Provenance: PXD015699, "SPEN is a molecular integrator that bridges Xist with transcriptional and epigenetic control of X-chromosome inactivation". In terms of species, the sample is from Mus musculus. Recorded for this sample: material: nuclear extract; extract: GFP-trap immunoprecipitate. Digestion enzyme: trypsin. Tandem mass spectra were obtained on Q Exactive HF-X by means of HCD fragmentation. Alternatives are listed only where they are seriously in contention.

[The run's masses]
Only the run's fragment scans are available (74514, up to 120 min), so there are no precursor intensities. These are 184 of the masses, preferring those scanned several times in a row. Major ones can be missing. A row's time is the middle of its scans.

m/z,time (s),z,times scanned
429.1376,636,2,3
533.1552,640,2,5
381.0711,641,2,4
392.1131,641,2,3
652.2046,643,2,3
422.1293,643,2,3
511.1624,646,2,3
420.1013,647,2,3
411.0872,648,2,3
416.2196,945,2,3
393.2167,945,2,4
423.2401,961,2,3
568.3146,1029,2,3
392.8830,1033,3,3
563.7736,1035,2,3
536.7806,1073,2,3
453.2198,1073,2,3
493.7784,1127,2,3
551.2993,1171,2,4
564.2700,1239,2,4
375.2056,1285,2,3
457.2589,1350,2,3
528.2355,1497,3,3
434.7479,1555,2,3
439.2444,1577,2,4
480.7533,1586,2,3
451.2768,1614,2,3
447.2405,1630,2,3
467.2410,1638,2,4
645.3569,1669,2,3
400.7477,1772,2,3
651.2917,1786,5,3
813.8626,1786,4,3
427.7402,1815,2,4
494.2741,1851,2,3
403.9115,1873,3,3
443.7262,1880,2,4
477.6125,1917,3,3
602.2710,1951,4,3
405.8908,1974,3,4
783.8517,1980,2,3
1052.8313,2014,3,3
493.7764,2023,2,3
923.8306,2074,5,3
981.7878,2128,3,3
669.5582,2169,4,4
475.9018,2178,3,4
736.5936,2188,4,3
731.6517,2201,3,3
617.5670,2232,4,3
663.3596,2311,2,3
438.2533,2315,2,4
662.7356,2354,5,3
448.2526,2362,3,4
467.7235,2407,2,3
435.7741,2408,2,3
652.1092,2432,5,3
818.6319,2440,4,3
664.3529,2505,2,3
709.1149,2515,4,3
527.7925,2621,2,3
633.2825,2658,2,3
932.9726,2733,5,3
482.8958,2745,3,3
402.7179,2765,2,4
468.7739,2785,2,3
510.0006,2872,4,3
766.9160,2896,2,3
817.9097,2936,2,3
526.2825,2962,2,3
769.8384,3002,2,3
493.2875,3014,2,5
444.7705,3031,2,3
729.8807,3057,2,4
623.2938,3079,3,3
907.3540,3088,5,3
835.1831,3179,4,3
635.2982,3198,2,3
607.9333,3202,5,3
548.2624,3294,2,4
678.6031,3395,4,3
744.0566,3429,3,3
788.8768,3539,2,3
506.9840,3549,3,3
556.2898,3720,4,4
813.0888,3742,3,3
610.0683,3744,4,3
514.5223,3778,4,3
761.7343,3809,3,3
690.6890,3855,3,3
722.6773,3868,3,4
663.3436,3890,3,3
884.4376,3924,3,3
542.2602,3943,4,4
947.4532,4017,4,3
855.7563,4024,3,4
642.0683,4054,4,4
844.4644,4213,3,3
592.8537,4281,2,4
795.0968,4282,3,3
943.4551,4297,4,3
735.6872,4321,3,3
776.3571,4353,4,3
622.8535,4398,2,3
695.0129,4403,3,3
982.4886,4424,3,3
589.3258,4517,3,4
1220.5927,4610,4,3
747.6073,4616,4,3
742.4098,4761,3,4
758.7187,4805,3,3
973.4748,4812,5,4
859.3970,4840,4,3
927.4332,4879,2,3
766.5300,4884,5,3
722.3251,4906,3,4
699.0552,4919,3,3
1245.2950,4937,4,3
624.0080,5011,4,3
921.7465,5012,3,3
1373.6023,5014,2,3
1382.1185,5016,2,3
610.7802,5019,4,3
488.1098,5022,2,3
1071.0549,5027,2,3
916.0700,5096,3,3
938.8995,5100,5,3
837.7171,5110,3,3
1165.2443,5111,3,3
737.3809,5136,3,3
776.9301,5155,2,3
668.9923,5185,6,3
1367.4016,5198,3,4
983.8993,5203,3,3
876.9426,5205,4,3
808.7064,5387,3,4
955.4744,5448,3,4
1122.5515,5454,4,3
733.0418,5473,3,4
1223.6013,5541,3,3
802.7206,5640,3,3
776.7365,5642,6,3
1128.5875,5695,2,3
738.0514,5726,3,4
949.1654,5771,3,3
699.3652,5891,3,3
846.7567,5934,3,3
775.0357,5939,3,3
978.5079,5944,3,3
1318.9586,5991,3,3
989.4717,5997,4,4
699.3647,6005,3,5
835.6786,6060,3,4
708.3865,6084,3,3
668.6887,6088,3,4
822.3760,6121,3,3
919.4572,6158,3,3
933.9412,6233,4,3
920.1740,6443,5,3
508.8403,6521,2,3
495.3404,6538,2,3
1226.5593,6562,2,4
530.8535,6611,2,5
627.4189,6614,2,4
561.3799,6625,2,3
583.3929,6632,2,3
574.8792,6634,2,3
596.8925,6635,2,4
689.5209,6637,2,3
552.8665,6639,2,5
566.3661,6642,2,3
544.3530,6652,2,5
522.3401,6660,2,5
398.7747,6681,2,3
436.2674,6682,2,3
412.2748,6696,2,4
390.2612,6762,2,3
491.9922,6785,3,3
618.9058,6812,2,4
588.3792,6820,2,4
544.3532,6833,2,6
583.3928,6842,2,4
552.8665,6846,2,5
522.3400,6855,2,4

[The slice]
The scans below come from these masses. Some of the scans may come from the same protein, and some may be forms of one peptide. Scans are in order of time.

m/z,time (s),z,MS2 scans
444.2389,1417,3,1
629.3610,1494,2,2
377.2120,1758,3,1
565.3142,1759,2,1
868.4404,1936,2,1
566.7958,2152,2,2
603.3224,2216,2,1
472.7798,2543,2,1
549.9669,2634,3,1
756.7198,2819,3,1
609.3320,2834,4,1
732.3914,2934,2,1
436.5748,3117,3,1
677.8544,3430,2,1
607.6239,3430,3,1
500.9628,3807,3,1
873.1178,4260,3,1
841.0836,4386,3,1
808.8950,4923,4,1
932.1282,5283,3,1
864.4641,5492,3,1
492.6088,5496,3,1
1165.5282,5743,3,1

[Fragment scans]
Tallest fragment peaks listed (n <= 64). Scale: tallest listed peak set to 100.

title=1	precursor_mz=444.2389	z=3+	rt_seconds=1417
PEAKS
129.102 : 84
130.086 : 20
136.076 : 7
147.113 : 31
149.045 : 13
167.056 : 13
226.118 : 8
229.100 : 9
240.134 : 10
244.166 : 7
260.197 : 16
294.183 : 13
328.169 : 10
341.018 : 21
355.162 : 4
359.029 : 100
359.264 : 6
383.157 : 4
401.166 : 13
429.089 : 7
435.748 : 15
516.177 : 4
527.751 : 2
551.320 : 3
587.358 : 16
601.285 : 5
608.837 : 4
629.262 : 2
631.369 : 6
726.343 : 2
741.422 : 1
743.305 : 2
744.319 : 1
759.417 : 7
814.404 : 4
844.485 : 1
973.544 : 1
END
Peptide call: NDKEKEPMVLK [firm, 99%]
Protein: Lysine-specific demethylase 3A (Kdm3a, Q6PCM1)
Fragment assignments: {"129.102": "y1-18", "130.086": "y1-17", "147.113": "y1", "260.197": "y2", "294.183": "y5^2", "328.169": "internal PMV", "359.264": "y3", "527.751": "b9-17^2", "551.320": "y9^2", "587.358": "y5", "608.837": "y10^2", "726.343": "b6-18", "973.544": "y8"}

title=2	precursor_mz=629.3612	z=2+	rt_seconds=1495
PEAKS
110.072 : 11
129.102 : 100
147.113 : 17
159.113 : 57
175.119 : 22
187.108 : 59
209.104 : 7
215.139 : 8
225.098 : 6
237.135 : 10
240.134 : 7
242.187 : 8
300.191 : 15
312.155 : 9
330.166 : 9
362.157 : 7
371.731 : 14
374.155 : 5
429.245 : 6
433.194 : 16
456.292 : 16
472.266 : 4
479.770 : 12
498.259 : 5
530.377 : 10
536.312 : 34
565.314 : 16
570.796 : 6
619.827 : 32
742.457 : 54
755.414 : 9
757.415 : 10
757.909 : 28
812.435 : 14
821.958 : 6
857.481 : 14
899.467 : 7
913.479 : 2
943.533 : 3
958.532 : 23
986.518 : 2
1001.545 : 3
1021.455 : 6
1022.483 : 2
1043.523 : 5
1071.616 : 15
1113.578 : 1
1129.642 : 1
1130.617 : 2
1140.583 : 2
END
Peptide call: SVLTDPDKVRK [firm, 99%]
Protein: Lysine-specific demethylase 3A (Kdm3a, Q6PCM1)
Fragment assignments: {"129.102": "y1-18", "147.113": "y1", "159.113": "a2", "187.108": "b2", "215.139": "internal LT", "300.191": "b3", "312.155": "internal LTD-18", "330.166": "internal LTD", "371.731": "y6^2", "429.245": "y7^2", "479.770": "y8^2", "498.259": "b5-18", "530.377": "y4", "536.312": "y9^2", "742.457": "y6", "857.481": "y7", "958.532": "y8", "1071.616": "y9"}
Probable co-eluting peptide: SHHAPMSPGSSGGGGQPLAR [z=3] - y1 175.119, b2 225.098, b3 362.157, b4 433.194, y4 456.292, y8 755.414, y9 812.435, y10 899.467, y12 1043.523

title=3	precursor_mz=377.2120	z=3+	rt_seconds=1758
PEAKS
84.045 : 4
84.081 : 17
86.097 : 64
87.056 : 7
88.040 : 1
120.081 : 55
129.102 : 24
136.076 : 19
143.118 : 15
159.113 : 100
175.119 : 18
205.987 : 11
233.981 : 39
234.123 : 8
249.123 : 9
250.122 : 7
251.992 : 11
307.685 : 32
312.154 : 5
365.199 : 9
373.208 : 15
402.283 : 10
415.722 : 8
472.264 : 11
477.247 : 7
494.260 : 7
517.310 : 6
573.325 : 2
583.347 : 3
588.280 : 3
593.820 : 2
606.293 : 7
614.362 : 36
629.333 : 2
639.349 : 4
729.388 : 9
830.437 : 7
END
Against scan 2, the neutral mass is about 128.09 Da lighter. Moved by the same mass, divided by the ion's charge: that scan's y4 to 402.283 (y3 here), y6 to 614.362 (y5 here), y6^2 to 307.685 (y5^2 here), y7 to 729.388 (y6 here), y7^2 to 365.199 (y6^2 here).
Peptide call: SVLTDPDKVR [firm, 99%]
Protein: Lysine-specific demethylase 3A (Kdm3a, Q6PCM1)
Fragment assignments: {"84.081": "K-17 immonium", "86.097": "L/I immonium", "88.040": "D immonium", "159.113": "a2", "175.119": "y1", "307.685": "y5^2", "365.199": "y6^2", "402.283": "y3", "415.722": "y7^2", "472.264": "y8^2", "517.310": "y4", "614.362": "y5", "729.388": "y6", "830.437": "y7"}

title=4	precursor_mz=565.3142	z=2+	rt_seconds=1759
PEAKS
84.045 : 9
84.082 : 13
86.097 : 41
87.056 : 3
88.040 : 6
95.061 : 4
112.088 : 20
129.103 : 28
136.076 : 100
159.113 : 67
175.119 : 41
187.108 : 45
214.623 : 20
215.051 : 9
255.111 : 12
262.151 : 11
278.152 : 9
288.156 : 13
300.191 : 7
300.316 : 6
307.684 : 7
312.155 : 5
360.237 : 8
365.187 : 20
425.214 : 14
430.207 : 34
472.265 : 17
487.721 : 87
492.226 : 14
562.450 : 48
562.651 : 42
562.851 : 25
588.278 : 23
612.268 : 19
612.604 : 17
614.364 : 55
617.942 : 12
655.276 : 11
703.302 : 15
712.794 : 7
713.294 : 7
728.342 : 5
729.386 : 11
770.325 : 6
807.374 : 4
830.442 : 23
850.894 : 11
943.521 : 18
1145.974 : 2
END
The same neutral mass as scan 3, at another charge and at about the same time. The peaks in common include scan 3's y1, y5, y5^2, y6, y7 and y8^2.
Peptide call: SVLTDPDKVR [firm, 99%]
Protein: Lysine-specific demethylase 3A (Kdm3a, Q6PCM1)
Fragment assignments: {"84.082": "K-17 immonium", "86.097": "L/I immonium", "88.040": "D immonium", "112.088": "R-17 immonium", "159.113": "a2", "175.119": "y1", "187.108": "b2", "300.191": "b3", "307.684": "y5^2", "472.265": "y8^2", "614.364": "y5", "728.342": "b7", "729.386": "y6", "830.442": "y7", "943.521": "y8"}

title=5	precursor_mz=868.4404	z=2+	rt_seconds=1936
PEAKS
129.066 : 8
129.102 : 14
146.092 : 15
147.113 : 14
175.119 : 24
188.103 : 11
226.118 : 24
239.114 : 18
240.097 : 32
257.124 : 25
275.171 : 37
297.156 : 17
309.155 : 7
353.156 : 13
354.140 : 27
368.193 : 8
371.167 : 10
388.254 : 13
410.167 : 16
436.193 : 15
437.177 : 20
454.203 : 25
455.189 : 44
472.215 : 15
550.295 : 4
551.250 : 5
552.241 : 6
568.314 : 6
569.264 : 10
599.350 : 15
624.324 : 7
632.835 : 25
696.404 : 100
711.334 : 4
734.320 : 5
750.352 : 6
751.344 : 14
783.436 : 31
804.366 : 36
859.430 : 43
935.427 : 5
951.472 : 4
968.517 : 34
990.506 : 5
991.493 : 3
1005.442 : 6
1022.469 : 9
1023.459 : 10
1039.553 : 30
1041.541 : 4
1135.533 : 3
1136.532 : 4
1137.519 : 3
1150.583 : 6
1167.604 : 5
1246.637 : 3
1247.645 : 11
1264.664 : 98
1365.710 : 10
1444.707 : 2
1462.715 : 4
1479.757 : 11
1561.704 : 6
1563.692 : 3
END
Peptide call: QQNTPQAANSPPNIGAK [firm, 99%]
Protein: Lysine-specific demethylase 3A (Kdm3a, Q6PCM1)
Fragment assignments: {"129.066": "internal GA", "129.102": "y1-18", "147.113": "y1", "226.118": "internal PQ", "239.114": "b2-18", "240.097": "b2-17", "257.124": "b2", "275.171": "y3", "297.156": "internal PQA", "309.155": "internal PPN", "353.156": "b3-18", "354.140": "b3-17", "368.193": "internal PQAA", "371.167": "b3", "388.254": "y4", "454.203": "b4-18", "455.189": "b4-17", "472.215": "b4", "550.295": "internal PPNIGA", "552.241": "b5-17", "569.264": "b5", "599.350": "y6", "624.324": "y13-17^2", "632.835": "y13^2", "696.404": "y7", "750.352": "b7-18", "783.436": "y8", "859.430": "precursor-18^2", "935.427": "b9-18", "968.517": "y10", "1022.469": "b10-18", "1039.553": "y11", "1137.519": "b11", "1150.583": "y12-17", "1167.604": "y12", "1247.645": "y13-17", "1264.664": "y13", "1365.710": "y14", "1462.715": "y15-17", "1479.757": "y15"}

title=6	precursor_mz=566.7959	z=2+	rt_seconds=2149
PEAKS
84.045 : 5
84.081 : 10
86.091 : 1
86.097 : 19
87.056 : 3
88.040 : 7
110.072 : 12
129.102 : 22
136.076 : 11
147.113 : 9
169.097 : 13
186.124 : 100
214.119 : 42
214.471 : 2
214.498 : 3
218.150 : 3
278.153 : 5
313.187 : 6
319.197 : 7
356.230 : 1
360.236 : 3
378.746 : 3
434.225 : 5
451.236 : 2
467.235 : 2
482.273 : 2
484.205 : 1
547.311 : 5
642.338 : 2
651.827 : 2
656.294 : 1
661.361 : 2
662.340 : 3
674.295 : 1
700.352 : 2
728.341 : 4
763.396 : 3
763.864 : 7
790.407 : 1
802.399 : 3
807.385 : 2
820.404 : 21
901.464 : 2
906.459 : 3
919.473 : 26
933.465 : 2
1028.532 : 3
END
Peptide call: NVVGTDLDTAK [firm, 99%]
Protein: Lysine-specific demethylase 3A (Kdm3a, Q6PCM1)
Fragment assignments: {"84.081": "K-17 immonium", "86.097": "L/I immonium", "87.056": "a1", "88.040": "D immonium", "129.102": "y1-18", "147.113": "y1", "186.124": "a2", "214.119": "b2", "218.150": "y2", "313.187": "b3", "319.197": "y3", "434.225": "y4", "451.236": "y9-18^2", "547.311": "y5", "662.340": "y6", "802.399": "y8-18", "820.404": "y8", "901.464": "y9-18", "919.473": "y9"}

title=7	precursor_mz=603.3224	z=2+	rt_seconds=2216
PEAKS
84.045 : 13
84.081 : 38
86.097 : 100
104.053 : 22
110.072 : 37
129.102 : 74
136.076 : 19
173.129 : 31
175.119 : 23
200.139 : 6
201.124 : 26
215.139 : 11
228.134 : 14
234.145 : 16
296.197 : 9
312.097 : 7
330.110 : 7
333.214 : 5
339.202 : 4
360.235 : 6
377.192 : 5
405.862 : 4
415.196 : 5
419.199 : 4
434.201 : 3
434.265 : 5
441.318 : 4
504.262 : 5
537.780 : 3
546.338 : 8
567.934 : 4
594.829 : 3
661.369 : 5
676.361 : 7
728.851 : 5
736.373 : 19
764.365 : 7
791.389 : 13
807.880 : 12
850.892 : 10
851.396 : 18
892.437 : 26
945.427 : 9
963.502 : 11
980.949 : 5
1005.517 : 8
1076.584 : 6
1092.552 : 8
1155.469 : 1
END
Peptide call: LSLTDNQTVSK [firm, 99%]
Protein: Lysine-specific demethylase 3A (Kdm3a, Q6PCM1)
Fragment assignments: {"84.045": "Q-17 immonium", "84.081": "K-17 immonium", "86.097": "L/I immonium", "129.102": "y1-18", "173.129": "a2", "201.124": "b2", "234.145": "y2", "296.197": "b3-18", "333.214": "y3", "434.265": "y4", "537.780": "y10-18^2", "676.361": "y6", "791.389": "y7", "892.437": "y8", "1005.517": "y9", "1092.552": "y10"}

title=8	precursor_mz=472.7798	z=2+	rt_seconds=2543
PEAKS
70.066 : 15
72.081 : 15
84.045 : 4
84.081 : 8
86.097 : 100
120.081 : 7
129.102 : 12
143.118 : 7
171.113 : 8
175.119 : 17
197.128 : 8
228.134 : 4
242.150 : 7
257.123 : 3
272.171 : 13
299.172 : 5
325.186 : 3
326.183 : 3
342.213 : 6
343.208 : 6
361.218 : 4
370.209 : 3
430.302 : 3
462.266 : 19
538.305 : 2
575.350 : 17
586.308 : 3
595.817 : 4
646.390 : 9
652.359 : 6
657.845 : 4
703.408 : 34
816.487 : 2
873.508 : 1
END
Peptide call: AGLGAITSVR [firm, 99%]
Protein: Lysine-specific demethylase 3A (Kdm3a, Q6PCM1)
Fragment assignments: {"72.081": "V immonium", "86.097": "L/I immonium", "143.118": "internal GL-28", "171.113": "internal GL", "175.119": "y1", "228.134": "internal GLG", "242.150": "b3", "299.172": "b4", "342.213": "a5", "343.208": "y3-18", "361.218": "y3", "370.209": "b5", "462.266": "y4", "575.350": "y5", "646.390": "y6", "703.408": "y7", "816.487": "y8", "873.508": "y9"}

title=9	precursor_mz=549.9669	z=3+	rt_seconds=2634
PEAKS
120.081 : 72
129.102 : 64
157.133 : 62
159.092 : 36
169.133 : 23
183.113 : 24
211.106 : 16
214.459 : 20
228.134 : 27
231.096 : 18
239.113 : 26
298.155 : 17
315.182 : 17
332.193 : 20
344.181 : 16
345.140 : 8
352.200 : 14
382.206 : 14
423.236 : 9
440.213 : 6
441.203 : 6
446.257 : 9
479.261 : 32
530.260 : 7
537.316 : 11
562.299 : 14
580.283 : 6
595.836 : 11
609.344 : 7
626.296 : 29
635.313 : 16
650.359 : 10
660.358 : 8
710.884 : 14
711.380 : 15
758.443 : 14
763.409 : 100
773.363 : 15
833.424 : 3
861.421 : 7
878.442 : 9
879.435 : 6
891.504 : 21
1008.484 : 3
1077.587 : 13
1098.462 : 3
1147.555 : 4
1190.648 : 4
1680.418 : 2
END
Peptide call: LNTELWKPESFRK [firm, 99%]
Protein: Lysine-specific demethylase 3A (Kdm3a, Q6PCM1)
Fragment assignments: {"120.081": "F immonium", "129.102": "y1-18", "159.092": "W immonium", "211.106": "b2-17", "228.134": "b2", "231.096": "internal TE", "315.182": "internal WK", "344.181": "internal TEL", "345.140": "internal NTE", "382.206": "y6^2", "440.213": "b4-18", "441.203": "b4-17", "446.257": "y7^2", "530.260": "internal TELW", "537.316": "y4", "595.836": "y9^2", "660.358": "y10^2", "710.884": "y11^2", "711.380": "y11^2 13C", "763.409": "y6", "891.504": "y7", "1077.587": "y8"}
Probable co-eluting peptide: AITHLNNNFM[Oxidation]FGQK [z=3] - y3 332.193, b4 423.236, y4 479.261, y5 626.296, b6 650.359, y6 773.363, b8 878.442

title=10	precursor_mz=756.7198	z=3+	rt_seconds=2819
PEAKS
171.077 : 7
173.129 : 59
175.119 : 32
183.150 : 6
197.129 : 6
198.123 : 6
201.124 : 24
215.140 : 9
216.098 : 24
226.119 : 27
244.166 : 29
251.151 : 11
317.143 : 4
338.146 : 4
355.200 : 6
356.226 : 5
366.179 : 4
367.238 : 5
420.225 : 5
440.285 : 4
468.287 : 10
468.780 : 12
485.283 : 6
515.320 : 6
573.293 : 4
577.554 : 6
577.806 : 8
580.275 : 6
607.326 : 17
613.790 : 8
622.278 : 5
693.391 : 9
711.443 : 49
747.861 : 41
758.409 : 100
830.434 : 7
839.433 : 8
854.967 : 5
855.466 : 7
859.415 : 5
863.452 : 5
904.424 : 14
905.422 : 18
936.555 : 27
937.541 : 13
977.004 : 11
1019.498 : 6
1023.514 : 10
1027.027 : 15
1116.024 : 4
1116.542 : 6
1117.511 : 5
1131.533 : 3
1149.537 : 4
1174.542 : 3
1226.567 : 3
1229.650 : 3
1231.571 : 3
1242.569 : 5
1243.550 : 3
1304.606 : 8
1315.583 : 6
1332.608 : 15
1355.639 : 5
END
Peptide call: TNTDQESRLESAPQPVTGLPK [good, 90%]
Protein: Lysine-specific demethylase 3A (Kdm3a, Q6PCM1)
Fragment assignments: {"216.098": "b2", "244.166": "y2", "317.143": "b3", "355.200": "internal PVTG", "356.226": "y7^2", "468.780": "y9^2", "515.320": "y5", "622.278": "b11-18^2", "711.443": "y7", "854.967": "y16^2", "855.466": "y16^2 13C", "936.555": "y9", "1027.027": "y19^2", "1174.542": "b10", "1243.550": "b11-18", "1304.606": "a12", "1315.583": "b12-17", "1332.608": "b12"}

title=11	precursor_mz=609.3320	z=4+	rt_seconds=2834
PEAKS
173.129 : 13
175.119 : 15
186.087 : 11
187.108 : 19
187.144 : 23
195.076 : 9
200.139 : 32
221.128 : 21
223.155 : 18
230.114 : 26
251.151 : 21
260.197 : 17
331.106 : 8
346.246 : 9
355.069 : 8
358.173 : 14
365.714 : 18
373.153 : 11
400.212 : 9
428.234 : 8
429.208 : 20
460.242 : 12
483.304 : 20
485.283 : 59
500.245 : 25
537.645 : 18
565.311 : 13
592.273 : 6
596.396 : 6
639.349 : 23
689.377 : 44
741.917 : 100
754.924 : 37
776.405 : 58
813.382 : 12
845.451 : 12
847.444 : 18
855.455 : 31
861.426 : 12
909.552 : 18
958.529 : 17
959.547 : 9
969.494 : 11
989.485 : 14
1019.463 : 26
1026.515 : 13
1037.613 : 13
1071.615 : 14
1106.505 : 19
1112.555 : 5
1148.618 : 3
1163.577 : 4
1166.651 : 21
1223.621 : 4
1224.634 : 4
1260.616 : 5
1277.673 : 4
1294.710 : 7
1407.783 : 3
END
Peptide call: TQQAAQANITLQEQIEAIHKAK [firm, 99%]
Protein: Splicing factor 3A subunit 1 (Sf3a1, Q8K4Z5)
Fragment assignments: {"200.139": "y2-18", "230.114": "b2", "346.246": "y3", "358.173": "b3", "429.208": "b4", "483.304": "y4", "500.245": "b5", "639.349": "y11-17^2", "754.924": "y13^2", "813.382": "b8", "909.552": "y8", "1037.613": "y9", "1166.651": "y10", "1277.673": "y11-17", "1294.710": "y11", "1407.783": "y12"}

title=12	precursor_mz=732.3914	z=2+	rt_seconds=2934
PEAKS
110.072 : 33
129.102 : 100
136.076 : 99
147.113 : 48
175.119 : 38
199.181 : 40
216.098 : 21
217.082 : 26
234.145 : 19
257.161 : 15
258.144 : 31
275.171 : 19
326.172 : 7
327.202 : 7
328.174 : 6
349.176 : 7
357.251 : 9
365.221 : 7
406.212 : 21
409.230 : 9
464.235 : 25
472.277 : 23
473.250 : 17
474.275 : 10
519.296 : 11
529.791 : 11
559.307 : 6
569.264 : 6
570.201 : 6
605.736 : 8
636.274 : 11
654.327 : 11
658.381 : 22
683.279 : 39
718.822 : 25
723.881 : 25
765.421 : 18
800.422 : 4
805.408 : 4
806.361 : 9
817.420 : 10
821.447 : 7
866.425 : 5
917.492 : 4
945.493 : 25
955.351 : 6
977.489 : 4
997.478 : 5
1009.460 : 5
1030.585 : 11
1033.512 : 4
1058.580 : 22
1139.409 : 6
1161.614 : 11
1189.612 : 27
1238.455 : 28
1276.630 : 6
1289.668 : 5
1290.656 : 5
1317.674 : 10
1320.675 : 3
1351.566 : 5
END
Peptide call: NGRQFLTQLMQK [firm, 99%]
Protein: Splicing factor 3A subunit 1 (Sf3a1, Q8K4Z5)
Fragment assignments: {"129.102": "y1-18", "147.113": "y1", "257.161": "y2-18", "258.144": "y2-17", "275.171": "y2", "328.174": "b3", "406.212": "y3", "473.250": "b8^2", "519.296": "y4", "529.791": "b9^2", "723.881": "precursor-17^2", "917.492": "a8", "945.493": "b8", "1030.585": "a9", "1058.580": "b9", "1161.614": "a10", "1189.612": "b10", "1317.674": "b11"}

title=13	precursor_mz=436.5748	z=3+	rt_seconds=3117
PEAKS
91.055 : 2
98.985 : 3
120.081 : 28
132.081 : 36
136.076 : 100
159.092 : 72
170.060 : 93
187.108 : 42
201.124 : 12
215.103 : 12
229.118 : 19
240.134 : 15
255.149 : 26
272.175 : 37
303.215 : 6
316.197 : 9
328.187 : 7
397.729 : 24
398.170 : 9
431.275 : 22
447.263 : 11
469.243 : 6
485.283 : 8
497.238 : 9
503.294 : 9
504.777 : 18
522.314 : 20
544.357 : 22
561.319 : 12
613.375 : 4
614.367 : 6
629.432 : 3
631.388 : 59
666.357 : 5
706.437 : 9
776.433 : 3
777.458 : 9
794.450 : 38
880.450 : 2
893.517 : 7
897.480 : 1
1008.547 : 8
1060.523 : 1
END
Peptide call: WIDVYSLQRK [firm, 99%]
Protein: Lysine-specific demethylase 3A (Kdm3a, Q6PCM1)
Fragment assignments: {"136.076": "Y immonium", "159.092": "W immonium", "187.108": "internal DV-28", "201.124": "internal SL", "215.103": "internal DV", "229.118": "internal ID", "272.175": "a2", "303.215": "y2", "316.197": "y5^2", "328.187": "internal IDV", "397.729": "y6^2", "431.275": "y3", "447.263": "y7^2", "485.283": "internal SLQR", "504.777": "y8^2", "544.357": "y4", "561.319": "y9^2", "613.375": "y5-18", "614.367": "y5-17", "631.388": "y5", "794.450": "y6", "893.517": "y7", "1008.547": "y8"}

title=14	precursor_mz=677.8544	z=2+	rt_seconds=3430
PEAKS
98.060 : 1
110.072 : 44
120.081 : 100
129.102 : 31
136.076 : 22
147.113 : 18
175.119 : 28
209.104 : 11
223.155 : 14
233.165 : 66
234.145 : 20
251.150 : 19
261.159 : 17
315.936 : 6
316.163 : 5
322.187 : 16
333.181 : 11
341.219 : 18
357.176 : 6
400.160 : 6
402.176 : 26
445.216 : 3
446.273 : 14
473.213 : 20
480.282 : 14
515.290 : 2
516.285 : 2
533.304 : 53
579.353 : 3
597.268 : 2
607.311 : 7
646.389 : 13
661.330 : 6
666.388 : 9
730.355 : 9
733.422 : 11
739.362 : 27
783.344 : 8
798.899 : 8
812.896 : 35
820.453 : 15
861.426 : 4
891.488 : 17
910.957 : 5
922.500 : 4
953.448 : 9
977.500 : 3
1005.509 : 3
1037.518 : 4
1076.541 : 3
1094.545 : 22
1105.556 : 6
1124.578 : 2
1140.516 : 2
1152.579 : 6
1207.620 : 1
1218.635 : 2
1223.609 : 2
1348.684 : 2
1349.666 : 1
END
Peptide call: FLGDQQSVFVSK [firm, 99%]
Protein: Lysine-specific demethylase 3A (Kdm3a, Q6PCM1)
Fragment assignments: {"120.081": "F immonium", "129.102": "y1-18", "147.113": "y1", "233.165": "a2", "234.145": "y2", "261.159": "b2", "480.282": "y4", "579.353": "y5", "666.388": "y6", "922.500": "y8", "1037.518": "y9", "1076.541": "y10-18", "1094.545": "y10", "1207.620": "y11"}
Probable co-eluting peptide: TYHAPAQQLTHTQFPVASSISLASR [z=4] - y1 175.119, b3 402.176, y4 446.273, b4 473.213, y5 533.304, y6 646.389, y7 733.422, y8 820.453, y9 891.488, b12 1349.666

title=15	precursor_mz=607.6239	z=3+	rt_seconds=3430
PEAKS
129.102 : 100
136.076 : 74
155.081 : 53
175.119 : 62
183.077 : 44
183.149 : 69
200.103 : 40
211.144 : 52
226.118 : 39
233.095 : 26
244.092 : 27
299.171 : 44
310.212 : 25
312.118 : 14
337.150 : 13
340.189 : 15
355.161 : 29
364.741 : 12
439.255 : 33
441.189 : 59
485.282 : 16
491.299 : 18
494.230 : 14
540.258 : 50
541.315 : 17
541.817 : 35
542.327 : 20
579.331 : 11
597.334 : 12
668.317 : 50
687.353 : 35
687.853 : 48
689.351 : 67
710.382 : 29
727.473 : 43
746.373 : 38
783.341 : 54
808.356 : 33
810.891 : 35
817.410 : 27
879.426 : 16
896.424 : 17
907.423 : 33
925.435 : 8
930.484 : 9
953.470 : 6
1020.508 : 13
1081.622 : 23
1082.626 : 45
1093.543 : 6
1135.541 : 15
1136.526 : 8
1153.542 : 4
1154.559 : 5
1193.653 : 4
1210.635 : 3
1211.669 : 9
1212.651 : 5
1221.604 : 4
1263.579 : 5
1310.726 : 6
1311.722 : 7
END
Peptide call: EAENPREVLDQVCYR [firm, 99%]
Protein: Splicing factor 3A subunit 1 (Sf3a1, Q8K4Z5)
Fragment assignments: {"136.076": "Y immonium", "175.119": "y1", "183.077": "b2-18", "312.118": "b3-18", "441.189": "y3", "540.258": "y4", "668.317": "y5", "689.351": "y11^2", "710.382": "internal PREVLD", "746.373": "y12^2", "783.341": "y6", "808.356": "b7-18", "810.891": "y13^2", "896.424": "y7", "907.423": "b8-18", "925.435": "b8", "1020.508": "b9-18", "1135.541": "b10-18", "1136.526": "b10-17", "1153.542": "b10", "1263.579": "b11-18"}

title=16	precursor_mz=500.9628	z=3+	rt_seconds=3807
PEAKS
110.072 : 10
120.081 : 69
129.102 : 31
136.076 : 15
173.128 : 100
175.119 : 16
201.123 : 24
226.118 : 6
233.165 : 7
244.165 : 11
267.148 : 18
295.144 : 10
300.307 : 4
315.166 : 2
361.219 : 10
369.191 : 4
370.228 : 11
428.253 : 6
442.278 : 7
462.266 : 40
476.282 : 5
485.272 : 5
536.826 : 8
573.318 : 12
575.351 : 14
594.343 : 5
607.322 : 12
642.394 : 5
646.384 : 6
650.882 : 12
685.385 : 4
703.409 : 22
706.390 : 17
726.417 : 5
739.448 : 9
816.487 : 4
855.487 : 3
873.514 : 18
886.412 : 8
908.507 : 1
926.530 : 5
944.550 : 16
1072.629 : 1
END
Relative to scan 8, the neutral mass is about 556.32 Da heavier. Shared peaks include scan 8's y1, y3, y4, y5, y6, y7, y8 and y9. Moved by the same mass: scan 8's b4 to 855.487 (b9 here), b5 to 926.530 (b10 here).
Peptide call: SLLDKAGLGAITSVR [firm, 99%]
Protein: Lysine-specific demethylase 3A (Kdm3a, Q6PCM1)
Fragment assignments: {"173.128": "a2", "175.119": "y1", "201.123": "b2", "315.166": "internal DKA", "361.219": "y3", "428.253": "b9^2", "462.266": "y4", "536.826": "y11^2", "575.351": "y5", "594.343": "y12^2", "646.384": "y6", "650.882": "y13^2", "685.385": "b7", "703.409": "y7", "816.487": "y8", "855.487": "b9", "873.514": "y9", "926.530": "b10", "944.550": "y10"}

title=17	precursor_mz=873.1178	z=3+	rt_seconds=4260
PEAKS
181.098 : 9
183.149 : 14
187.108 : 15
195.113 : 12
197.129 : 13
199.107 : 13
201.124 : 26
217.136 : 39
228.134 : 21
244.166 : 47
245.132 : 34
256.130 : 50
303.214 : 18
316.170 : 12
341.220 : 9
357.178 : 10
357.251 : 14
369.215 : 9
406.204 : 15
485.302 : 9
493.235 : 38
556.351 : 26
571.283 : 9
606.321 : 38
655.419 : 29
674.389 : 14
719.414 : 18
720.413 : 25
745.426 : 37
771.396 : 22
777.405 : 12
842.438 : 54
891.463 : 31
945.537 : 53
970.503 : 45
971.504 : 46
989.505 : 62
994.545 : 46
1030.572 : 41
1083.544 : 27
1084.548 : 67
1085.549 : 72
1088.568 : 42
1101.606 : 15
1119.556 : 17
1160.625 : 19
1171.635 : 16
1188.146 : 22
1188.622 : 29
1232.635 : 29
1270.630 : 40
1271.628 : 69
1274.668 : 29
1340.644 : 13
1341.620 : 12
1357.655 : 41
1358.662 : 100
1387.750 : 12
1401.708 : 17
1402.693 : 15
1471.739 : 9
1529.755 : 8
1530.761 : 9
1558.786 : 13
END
Peptide call: KLQQSGEAFVQDDSCVNIVAQLPK [good, 90%]
Protein: Lysine-specific demethylase 3A (Kdm3a, Q6PCM1)
Fragment assignments: {"244.166": "y2", "357.251": "y3", "485.302": "y4", "556.351": "y5", "655.419": "y6", "771.396": "b7", "842.438": "b8", "971.504": "b9-18", "989.505": "b9", "1088.568": "b10", "1171.635": "y11", "1401.708": "y13", "1529.755": "y14", "1530.761": "y14 13C"}
Probable co-eluting peptide: VSSLSWNSYILSSGSR [z=2] - b2 187.108, y4 406.204, y5 493.235, y6 606.321, y10 1083.544

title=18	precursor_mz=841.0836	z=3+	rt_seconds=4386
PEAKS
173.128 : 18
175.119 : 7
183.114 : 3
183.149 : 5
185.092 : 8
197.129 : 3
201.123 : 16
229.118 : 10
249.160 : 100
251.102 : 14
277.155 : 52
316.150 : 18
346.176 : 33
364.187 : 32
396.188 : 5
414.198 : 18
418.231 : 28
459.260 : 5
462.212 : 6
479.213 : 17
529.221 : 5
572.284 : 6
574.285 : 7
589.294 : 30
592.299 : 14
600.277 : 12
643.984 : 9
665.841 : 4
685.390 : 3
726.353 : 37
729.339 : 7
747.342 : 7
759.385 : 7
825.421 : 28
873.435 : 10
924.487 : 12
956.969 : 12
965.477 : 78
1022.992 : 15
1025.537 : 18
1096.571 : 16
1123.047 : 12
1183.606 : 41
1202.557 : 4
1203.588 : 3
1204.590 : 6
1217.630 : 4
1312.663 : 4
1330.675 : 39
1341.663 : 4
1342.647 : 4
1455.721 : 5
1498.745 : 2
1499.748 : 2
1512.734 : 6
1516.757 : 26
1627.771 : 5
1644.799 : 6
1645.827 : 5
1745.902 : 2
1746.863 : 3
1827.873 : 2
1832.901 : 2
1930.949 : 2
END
Peptide call: IYSLDPSTQWFSATVVHGNPSSK [firm, 99%]
Protein: Lysine-specific demethylase 3A (Kdm3a, Q6PCM1)
Fragment assignments: {"173.128": "internal SL-28", "183.114": "internal SL-18", "185.092": "internal PS", "201.123": "internal SL", "229.118": "internal LD", "249.160": "a2", "251.102": "internal YS", "277.155": "b2", "316.150": "internal SLD", "346.176": "b3-18", "364.187": "b3", "414.198": "internal PSTQ", "418.231": "y4", "459.260": "b4-18", "462.212": "internal QWF", "479.213": "internal YSLD", "574.285": "b5-18", "589.294": "y6", "592.299": "b5", "600.277": "internal PSTQW", "665.841": "y13^2", "726.353": "y7", "747.342": "internal PSTQWF", "825.421": "y8", "873.435": "y16^2", "924.487": "y9", "956.969": "y18-17^2", "965.477": "y18^2", "1022.992": "y19^2", "1025.537": "y10", "1096.571": "y11", "1123.047": "y21^2", "1183.606": "y12", "1204.590": "y22^2", "1312.663": "y13-18", "1330.675": "y13", "1498.745": "y14-18", "1499.748": "y14-18 13C", "1516.757": "y14", "1644.799": "y15", "1832.901": "y17"}

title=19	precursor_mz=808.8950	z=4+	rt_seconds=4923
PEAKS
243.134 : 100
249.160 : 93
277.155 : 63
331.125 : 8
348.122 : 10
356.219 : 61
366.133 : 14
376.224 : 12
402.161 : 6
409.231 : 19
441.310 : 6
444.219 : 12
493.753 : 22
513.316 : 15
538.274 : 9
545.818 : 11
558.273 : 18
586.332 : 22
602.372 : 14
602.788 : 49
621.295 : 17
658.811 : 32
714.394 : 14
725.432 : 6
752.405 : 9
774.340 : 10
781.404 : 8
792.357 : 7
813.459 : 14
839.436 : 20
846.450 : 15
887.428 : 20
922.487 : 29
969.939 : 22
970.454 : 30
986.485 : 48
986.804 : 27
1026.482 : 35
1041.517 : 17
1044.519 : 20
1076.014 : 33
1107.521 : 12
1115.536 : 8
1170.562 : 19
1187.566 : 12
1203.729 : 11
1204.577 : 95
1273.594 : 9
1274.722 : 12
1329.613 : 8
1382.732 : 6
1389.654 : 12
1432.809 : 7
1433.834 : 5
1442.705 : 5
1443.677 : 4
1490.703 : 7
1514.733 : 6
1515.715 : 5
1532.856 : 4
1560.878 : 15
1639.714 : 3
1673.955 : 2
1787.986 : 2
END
Peptide call: YILANIGDHFCQMVISEKEAMSTIEPHR [good, 90%]
Protein: Lysine-specific demethylase 3A (Kdm3a, Q6PCM1)
Fragment assignments: {"249.160": "a2", "277.155": "b2", "409.231": "y3", "538.274": "y4", "752.405": "y6", "839.436": "y7", "1041.517": "y9", "1170.562": "y10", "1514.733": "y13"}
Probable co-eluting peptide: LELLPDTLLRPSPLLATGQPSGSEDLTKDR [z=4] - b2 243.134, b3 356.219, y11 1204.577, y13 1389.654, y14 1490.703

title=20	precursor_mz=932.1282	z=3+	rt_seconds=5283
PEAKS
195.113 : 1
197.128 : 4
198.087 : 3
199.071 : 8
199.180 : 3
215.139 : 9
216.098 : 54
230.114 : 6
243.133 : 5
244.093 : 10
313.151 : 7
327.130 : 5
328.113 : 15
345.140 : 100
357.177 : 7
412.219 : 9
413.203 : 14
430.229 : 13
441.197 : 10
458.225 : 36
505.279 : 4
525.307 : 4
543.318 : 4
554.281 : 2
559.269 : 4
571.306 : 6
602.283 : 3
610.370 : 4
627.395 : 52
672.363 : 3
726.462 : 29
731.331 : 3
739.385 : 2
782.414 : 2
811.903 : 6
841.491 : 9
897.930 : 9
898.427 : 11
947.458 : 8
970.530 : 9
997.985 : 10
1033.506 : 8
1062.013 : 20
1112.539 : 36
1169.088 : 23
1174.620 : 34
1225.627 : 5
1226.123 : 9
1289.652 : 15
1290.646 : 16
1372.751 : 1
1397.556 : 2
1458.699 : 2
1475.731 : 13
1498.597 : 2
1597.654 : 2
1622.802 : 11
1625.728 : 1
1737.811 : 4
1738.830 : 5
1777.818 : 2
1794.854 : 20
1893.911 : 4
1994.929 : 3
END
Peptide call: TNEIITGATVGDFWDGFEDVPNRLK [firm, 99%]
Protein: Lysine-specific demethylase 3A (Kdm3a, Q6PCM1)
Fragment assignments: {"197.128": "internal VP", "198.087": "b2-18", "199.071": "b2-17", "215.139": "internal IT", "216.098": "b2", "230.114": "internal TGA", "243.133": "internal EI", "244.093": "internal NE", "327.130": "b3-18", "328.113": "b3-17", "345.140": "b3", "357.177": "internal NEI", "430.229": "a4", "441.197": "b4-17", "458.225": "b4", "543.318": "a5", "554.281": "b5-17", "571.306": "b5", "610.370": "y5-17", "627.395": "y5", "672.363": "b6", "726.462": "y6", "782.414": "b8-18", "811.903": "y13^2", "841.491": "y7", "897.930": "y15^2", "898.427": "y15^2 13C", "947.458": "y16^2", "970.530": "y8", "997.985": "y17^2", "1033.506": "y18^2", "1062.013": "y19^2", "1112.539": "y20^2", "1169.088": "y21^2", "1174.620": "y10", "1225.627": "y22^2", "1226.123": "y22^2 13C", "1289.652": "y11", "1290.646": "y11 13C", "1458.699": "y12-17", "1475.731": "y12", "1622.802": "y13", "1737.811": "y14", "1777.818": "y15-17", "1794.854": "y15", "1893.911": "y16"}

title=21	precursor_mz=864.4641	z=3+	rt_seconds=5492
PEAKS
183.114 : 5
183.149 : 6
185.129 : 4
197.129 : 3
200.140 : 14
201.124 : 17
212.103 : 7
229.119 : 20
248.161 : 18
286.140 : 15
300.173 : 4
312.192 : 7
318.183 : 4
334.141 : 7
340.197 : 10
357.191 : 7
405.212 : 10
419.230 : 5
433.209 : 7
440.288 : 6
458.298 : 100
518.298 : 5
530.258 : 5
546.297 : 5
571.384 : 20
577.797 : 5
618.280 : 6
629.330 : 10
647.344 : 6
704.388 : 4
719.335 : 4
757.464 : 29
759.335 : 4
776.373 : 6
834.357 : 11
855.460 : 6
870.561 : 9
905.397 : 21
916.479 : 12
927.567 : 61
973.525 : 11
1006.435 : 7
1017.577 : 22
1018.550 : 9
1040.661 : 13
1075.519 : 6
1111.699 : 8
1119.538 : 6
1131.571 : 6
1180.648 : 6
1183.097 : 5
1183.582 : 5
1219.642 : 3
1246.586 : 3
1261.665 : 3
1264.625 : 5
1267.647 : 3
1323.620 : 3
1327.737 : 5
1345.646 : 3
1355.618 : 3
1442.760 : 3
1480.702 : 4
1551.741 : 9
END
Peptide call: VEGFLTPNKYDSEAIGLWLPLTK [firm, 99%]
Protein: Lysine-specific demethylase 3A (Kdm3a, Q6PCM1)
Fragment assignments: {"185.129": "internal AI", "201.124": "a2", "212.103": "internal PN", "229.119": "b2", "248.161": "y2", "286.140": "b3", "300.173": "internal LW", "312.192": "internal LTP", "318.183": "internal GFL", "334.141": "internal EGF", "340.197": "internal PNK", "357.191": "internal GLW", "405.212": "a4", "419.230": "internal GFLT", "433.209": "b4", "440.288": "y4-18", "458.298": "y4", "518.298": "a5", "546.297": "b5", "571.384": "y5", "629.330": "b6-18", "647.344": "b6", "757.464": "y6", "776.373": "b14^2", "927.567": "y8", "1040.661": "y9", "1111.699": "y10", "1131.571": "b10-18", "1264.625": "b11", "1480.702": "b13", "1551.741": "b14"}

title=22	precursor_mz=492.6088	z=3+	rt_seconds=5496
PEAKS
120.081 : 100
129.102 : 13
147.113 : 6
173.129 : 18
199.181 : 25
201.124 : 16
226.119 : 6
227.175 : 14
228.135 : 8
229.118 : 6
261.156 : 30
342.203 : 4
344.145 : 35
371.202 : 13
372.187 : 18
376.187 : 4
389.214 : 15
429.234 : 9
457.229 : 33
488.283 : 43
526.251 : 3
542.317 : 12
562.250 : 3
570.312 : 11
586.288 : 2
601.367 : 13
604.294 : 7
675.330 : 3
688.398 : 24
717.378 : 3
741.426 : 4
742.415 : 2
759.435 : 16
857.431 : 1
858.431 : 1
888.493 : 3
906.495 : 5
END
Peptide call: ILDDIFASLVQNK [firm, 99%]
Protein: Lysine-specific demethylase 3A (Kdm3a, Q6PCM1)
Fragment assignments: {"120.081": "F immonium", "129.102": "y1-18", "147.113": "y1", "173.129": "internal SL-28", "199.181": "a2", "201.124": "internal SL", "227.175": "b2", "228.135": "internal VQ", "229.118": "internal LD", "261.156": "y2", "342.203": "b3", "344.145": "internal LDD", "371.202": "y3-18", "372.187": "y3-17", "376.187": "internal DIF", "389.214": "y3", "429.234": "a4", "457.229": "b4", "488.283": "y4", "542.317": "a5", "570.312": "b5", "601.367": "y5", "688.398": "y6", "717.378": "b6", "741.426": "y7-18", "742.415": "y7-17", "759.435": "y7", "888.493": "y8-18", "906.495": "y8"}

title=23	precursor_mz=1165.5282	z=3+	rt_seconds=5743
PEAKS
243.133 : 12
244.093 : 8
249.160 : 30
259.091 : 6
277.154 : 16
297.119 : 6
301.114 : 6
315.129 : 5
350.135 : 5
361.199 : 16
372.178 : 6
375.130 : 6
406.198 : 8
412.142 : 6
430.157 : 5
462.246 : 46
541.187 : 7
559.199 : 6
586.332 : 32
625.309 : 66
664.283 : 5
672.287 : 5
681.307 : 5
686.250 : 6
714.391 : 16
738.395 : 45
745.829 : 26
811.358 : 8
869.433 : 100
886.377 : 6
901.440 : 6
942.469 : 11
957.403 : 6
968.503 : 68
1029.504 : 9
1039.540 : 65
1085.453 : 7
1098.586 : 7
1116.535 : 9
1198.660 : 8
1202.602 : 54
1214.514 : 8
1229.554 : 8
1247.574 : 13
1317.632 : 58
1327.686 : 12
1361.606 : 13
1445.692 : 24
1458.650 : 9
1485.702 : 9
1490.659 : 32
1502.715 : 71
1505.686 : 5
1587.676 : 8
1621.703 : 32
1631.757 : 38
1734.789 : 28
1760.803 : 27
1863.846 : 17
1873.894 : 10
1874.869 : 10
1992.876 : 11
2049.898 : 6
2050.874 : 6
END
Peptide call: YIEQATVHSSMNEMLEEGQDYAVMLYTWR [fair, 75%] / something else [speculative, 25%]
Fragment assignments: {"243.133": "internal IE", "244.093": "internal NE", "249.160": "a2", "259.091": "internal EE", "277.154": "b2", "297.119": "internal EGQ-18", "301.114": "internal GQD", "315.129": "internal EGQ", "350.135": "internal DYA", "361.199": "y2", "372.178": "internal LEE", "406.198": "b3", "430.157": "internal EGQD", "462.246": "y3", "625.309": "y4", "681.307": "b12^2", "738.395": "y5", "745.829": "b13^2", "811.358": "b14^2", "869.433": "y6", "942.469": "b8", "968.503": "y7", "1029.504": "b9", "1039.540": "y8", "1116.535": "b10", "1202.602": "y9", "1229.554": "b11-18", "1247.574": "b11", "1317.632": "y10", "1361.606": "b12", "1445.692": "y11", "1485.702": "y12-17", "1490.659": "b13", "1502.715": "y12", "1621.703": "b14", "1631.757": "y13", "1734.789": "b15", "1760.803": "y14", "1863.846": "b16", "1873.894": "y15", "1992.876": "b17", "2049.898": "b18"}

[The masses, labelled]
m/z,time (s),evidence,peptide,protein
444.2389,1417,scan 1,NDKEKEPMVLK,Kdm3a
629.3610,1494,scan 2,SVLTDPDKVRK,Kdm3a
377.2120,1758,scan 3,SVLTDPDKVR,Kdm3a
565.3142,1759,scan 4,SVLTDPDKVR,Kdm3a
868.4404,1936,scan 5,QQNTPQAANSPPNIGAK,Kdm3a
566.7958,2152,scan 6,NVVGTDLDTAK,Kdm3a
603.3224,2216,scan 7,LSLTDNQTVSK,Kdm3a
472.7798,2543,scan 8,AGLGAITSVR,Kdm3a
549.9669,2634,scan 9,LNTELWKPESFRK,Kdm3a
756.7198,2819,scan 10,TNTDQESRLESAPQPVTGLPK,Kdm3a
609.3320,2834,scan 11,TQQAAQANITLQEQIEAIHKAK,Sf3a1
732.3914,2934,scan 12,NGRQFLTQLMQK,Sf3a1
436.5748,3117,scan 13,WIDVYSLQRK,Kdm3a
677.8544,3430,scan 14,FLGDQQSVFVSK,Kdm3a
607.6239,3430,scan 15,EAENPREVLDQVCYR,Sf3a1
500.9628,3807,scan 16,SLLDKAGLGAITSVR,Kdm3a
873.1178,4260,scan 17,KLQQSGEAFVQDDSCVNIVAQLPK,Kdm3a
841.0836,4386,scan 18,IYSLDPSTQWFSATVVHGNPSSK,Kdm3a
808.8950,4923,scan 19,YILANIGDHFCQMVISEKEAMSTIEPHR,Kdm3a
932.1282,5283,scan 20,TNEIITGATVGDFWDGFEDVPNRLK,Kdm3a
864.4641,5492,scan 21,VEGFLTPNKYDSEAIGLWLPLTK,Kdm3a
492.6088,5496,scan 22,ILDDIFASLVQNK,Kdm3a
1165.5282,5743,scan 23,YIEQATVHSSMNEMLEEGQDYAVMLYTWR (uncertain),-

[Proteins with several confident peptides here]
- Scans 1, 2, 3, 4, 5, 6, 7, 8, 9, 10, 13, 14, 16, 17, 18, 19, 20, 21 and 22: 18 peptides of Lysine-specific demethylase 3A (Kdm3a, Q6PCM1). These scans cover residues 77-86, 118-144, 158-168, 197-219, 316-332, 396-416, 512-545, 586-647, 906-918, 985-997 and 1011-1046 of its 1323 residues.
- Scans 11, 12 and 15: 3 peptides of Splicing factor 3A subunit 1 (Sf3a1, Q8K4Z5). These scans cover residues 177-188, 232-246 and 510-531 of its 791 residues.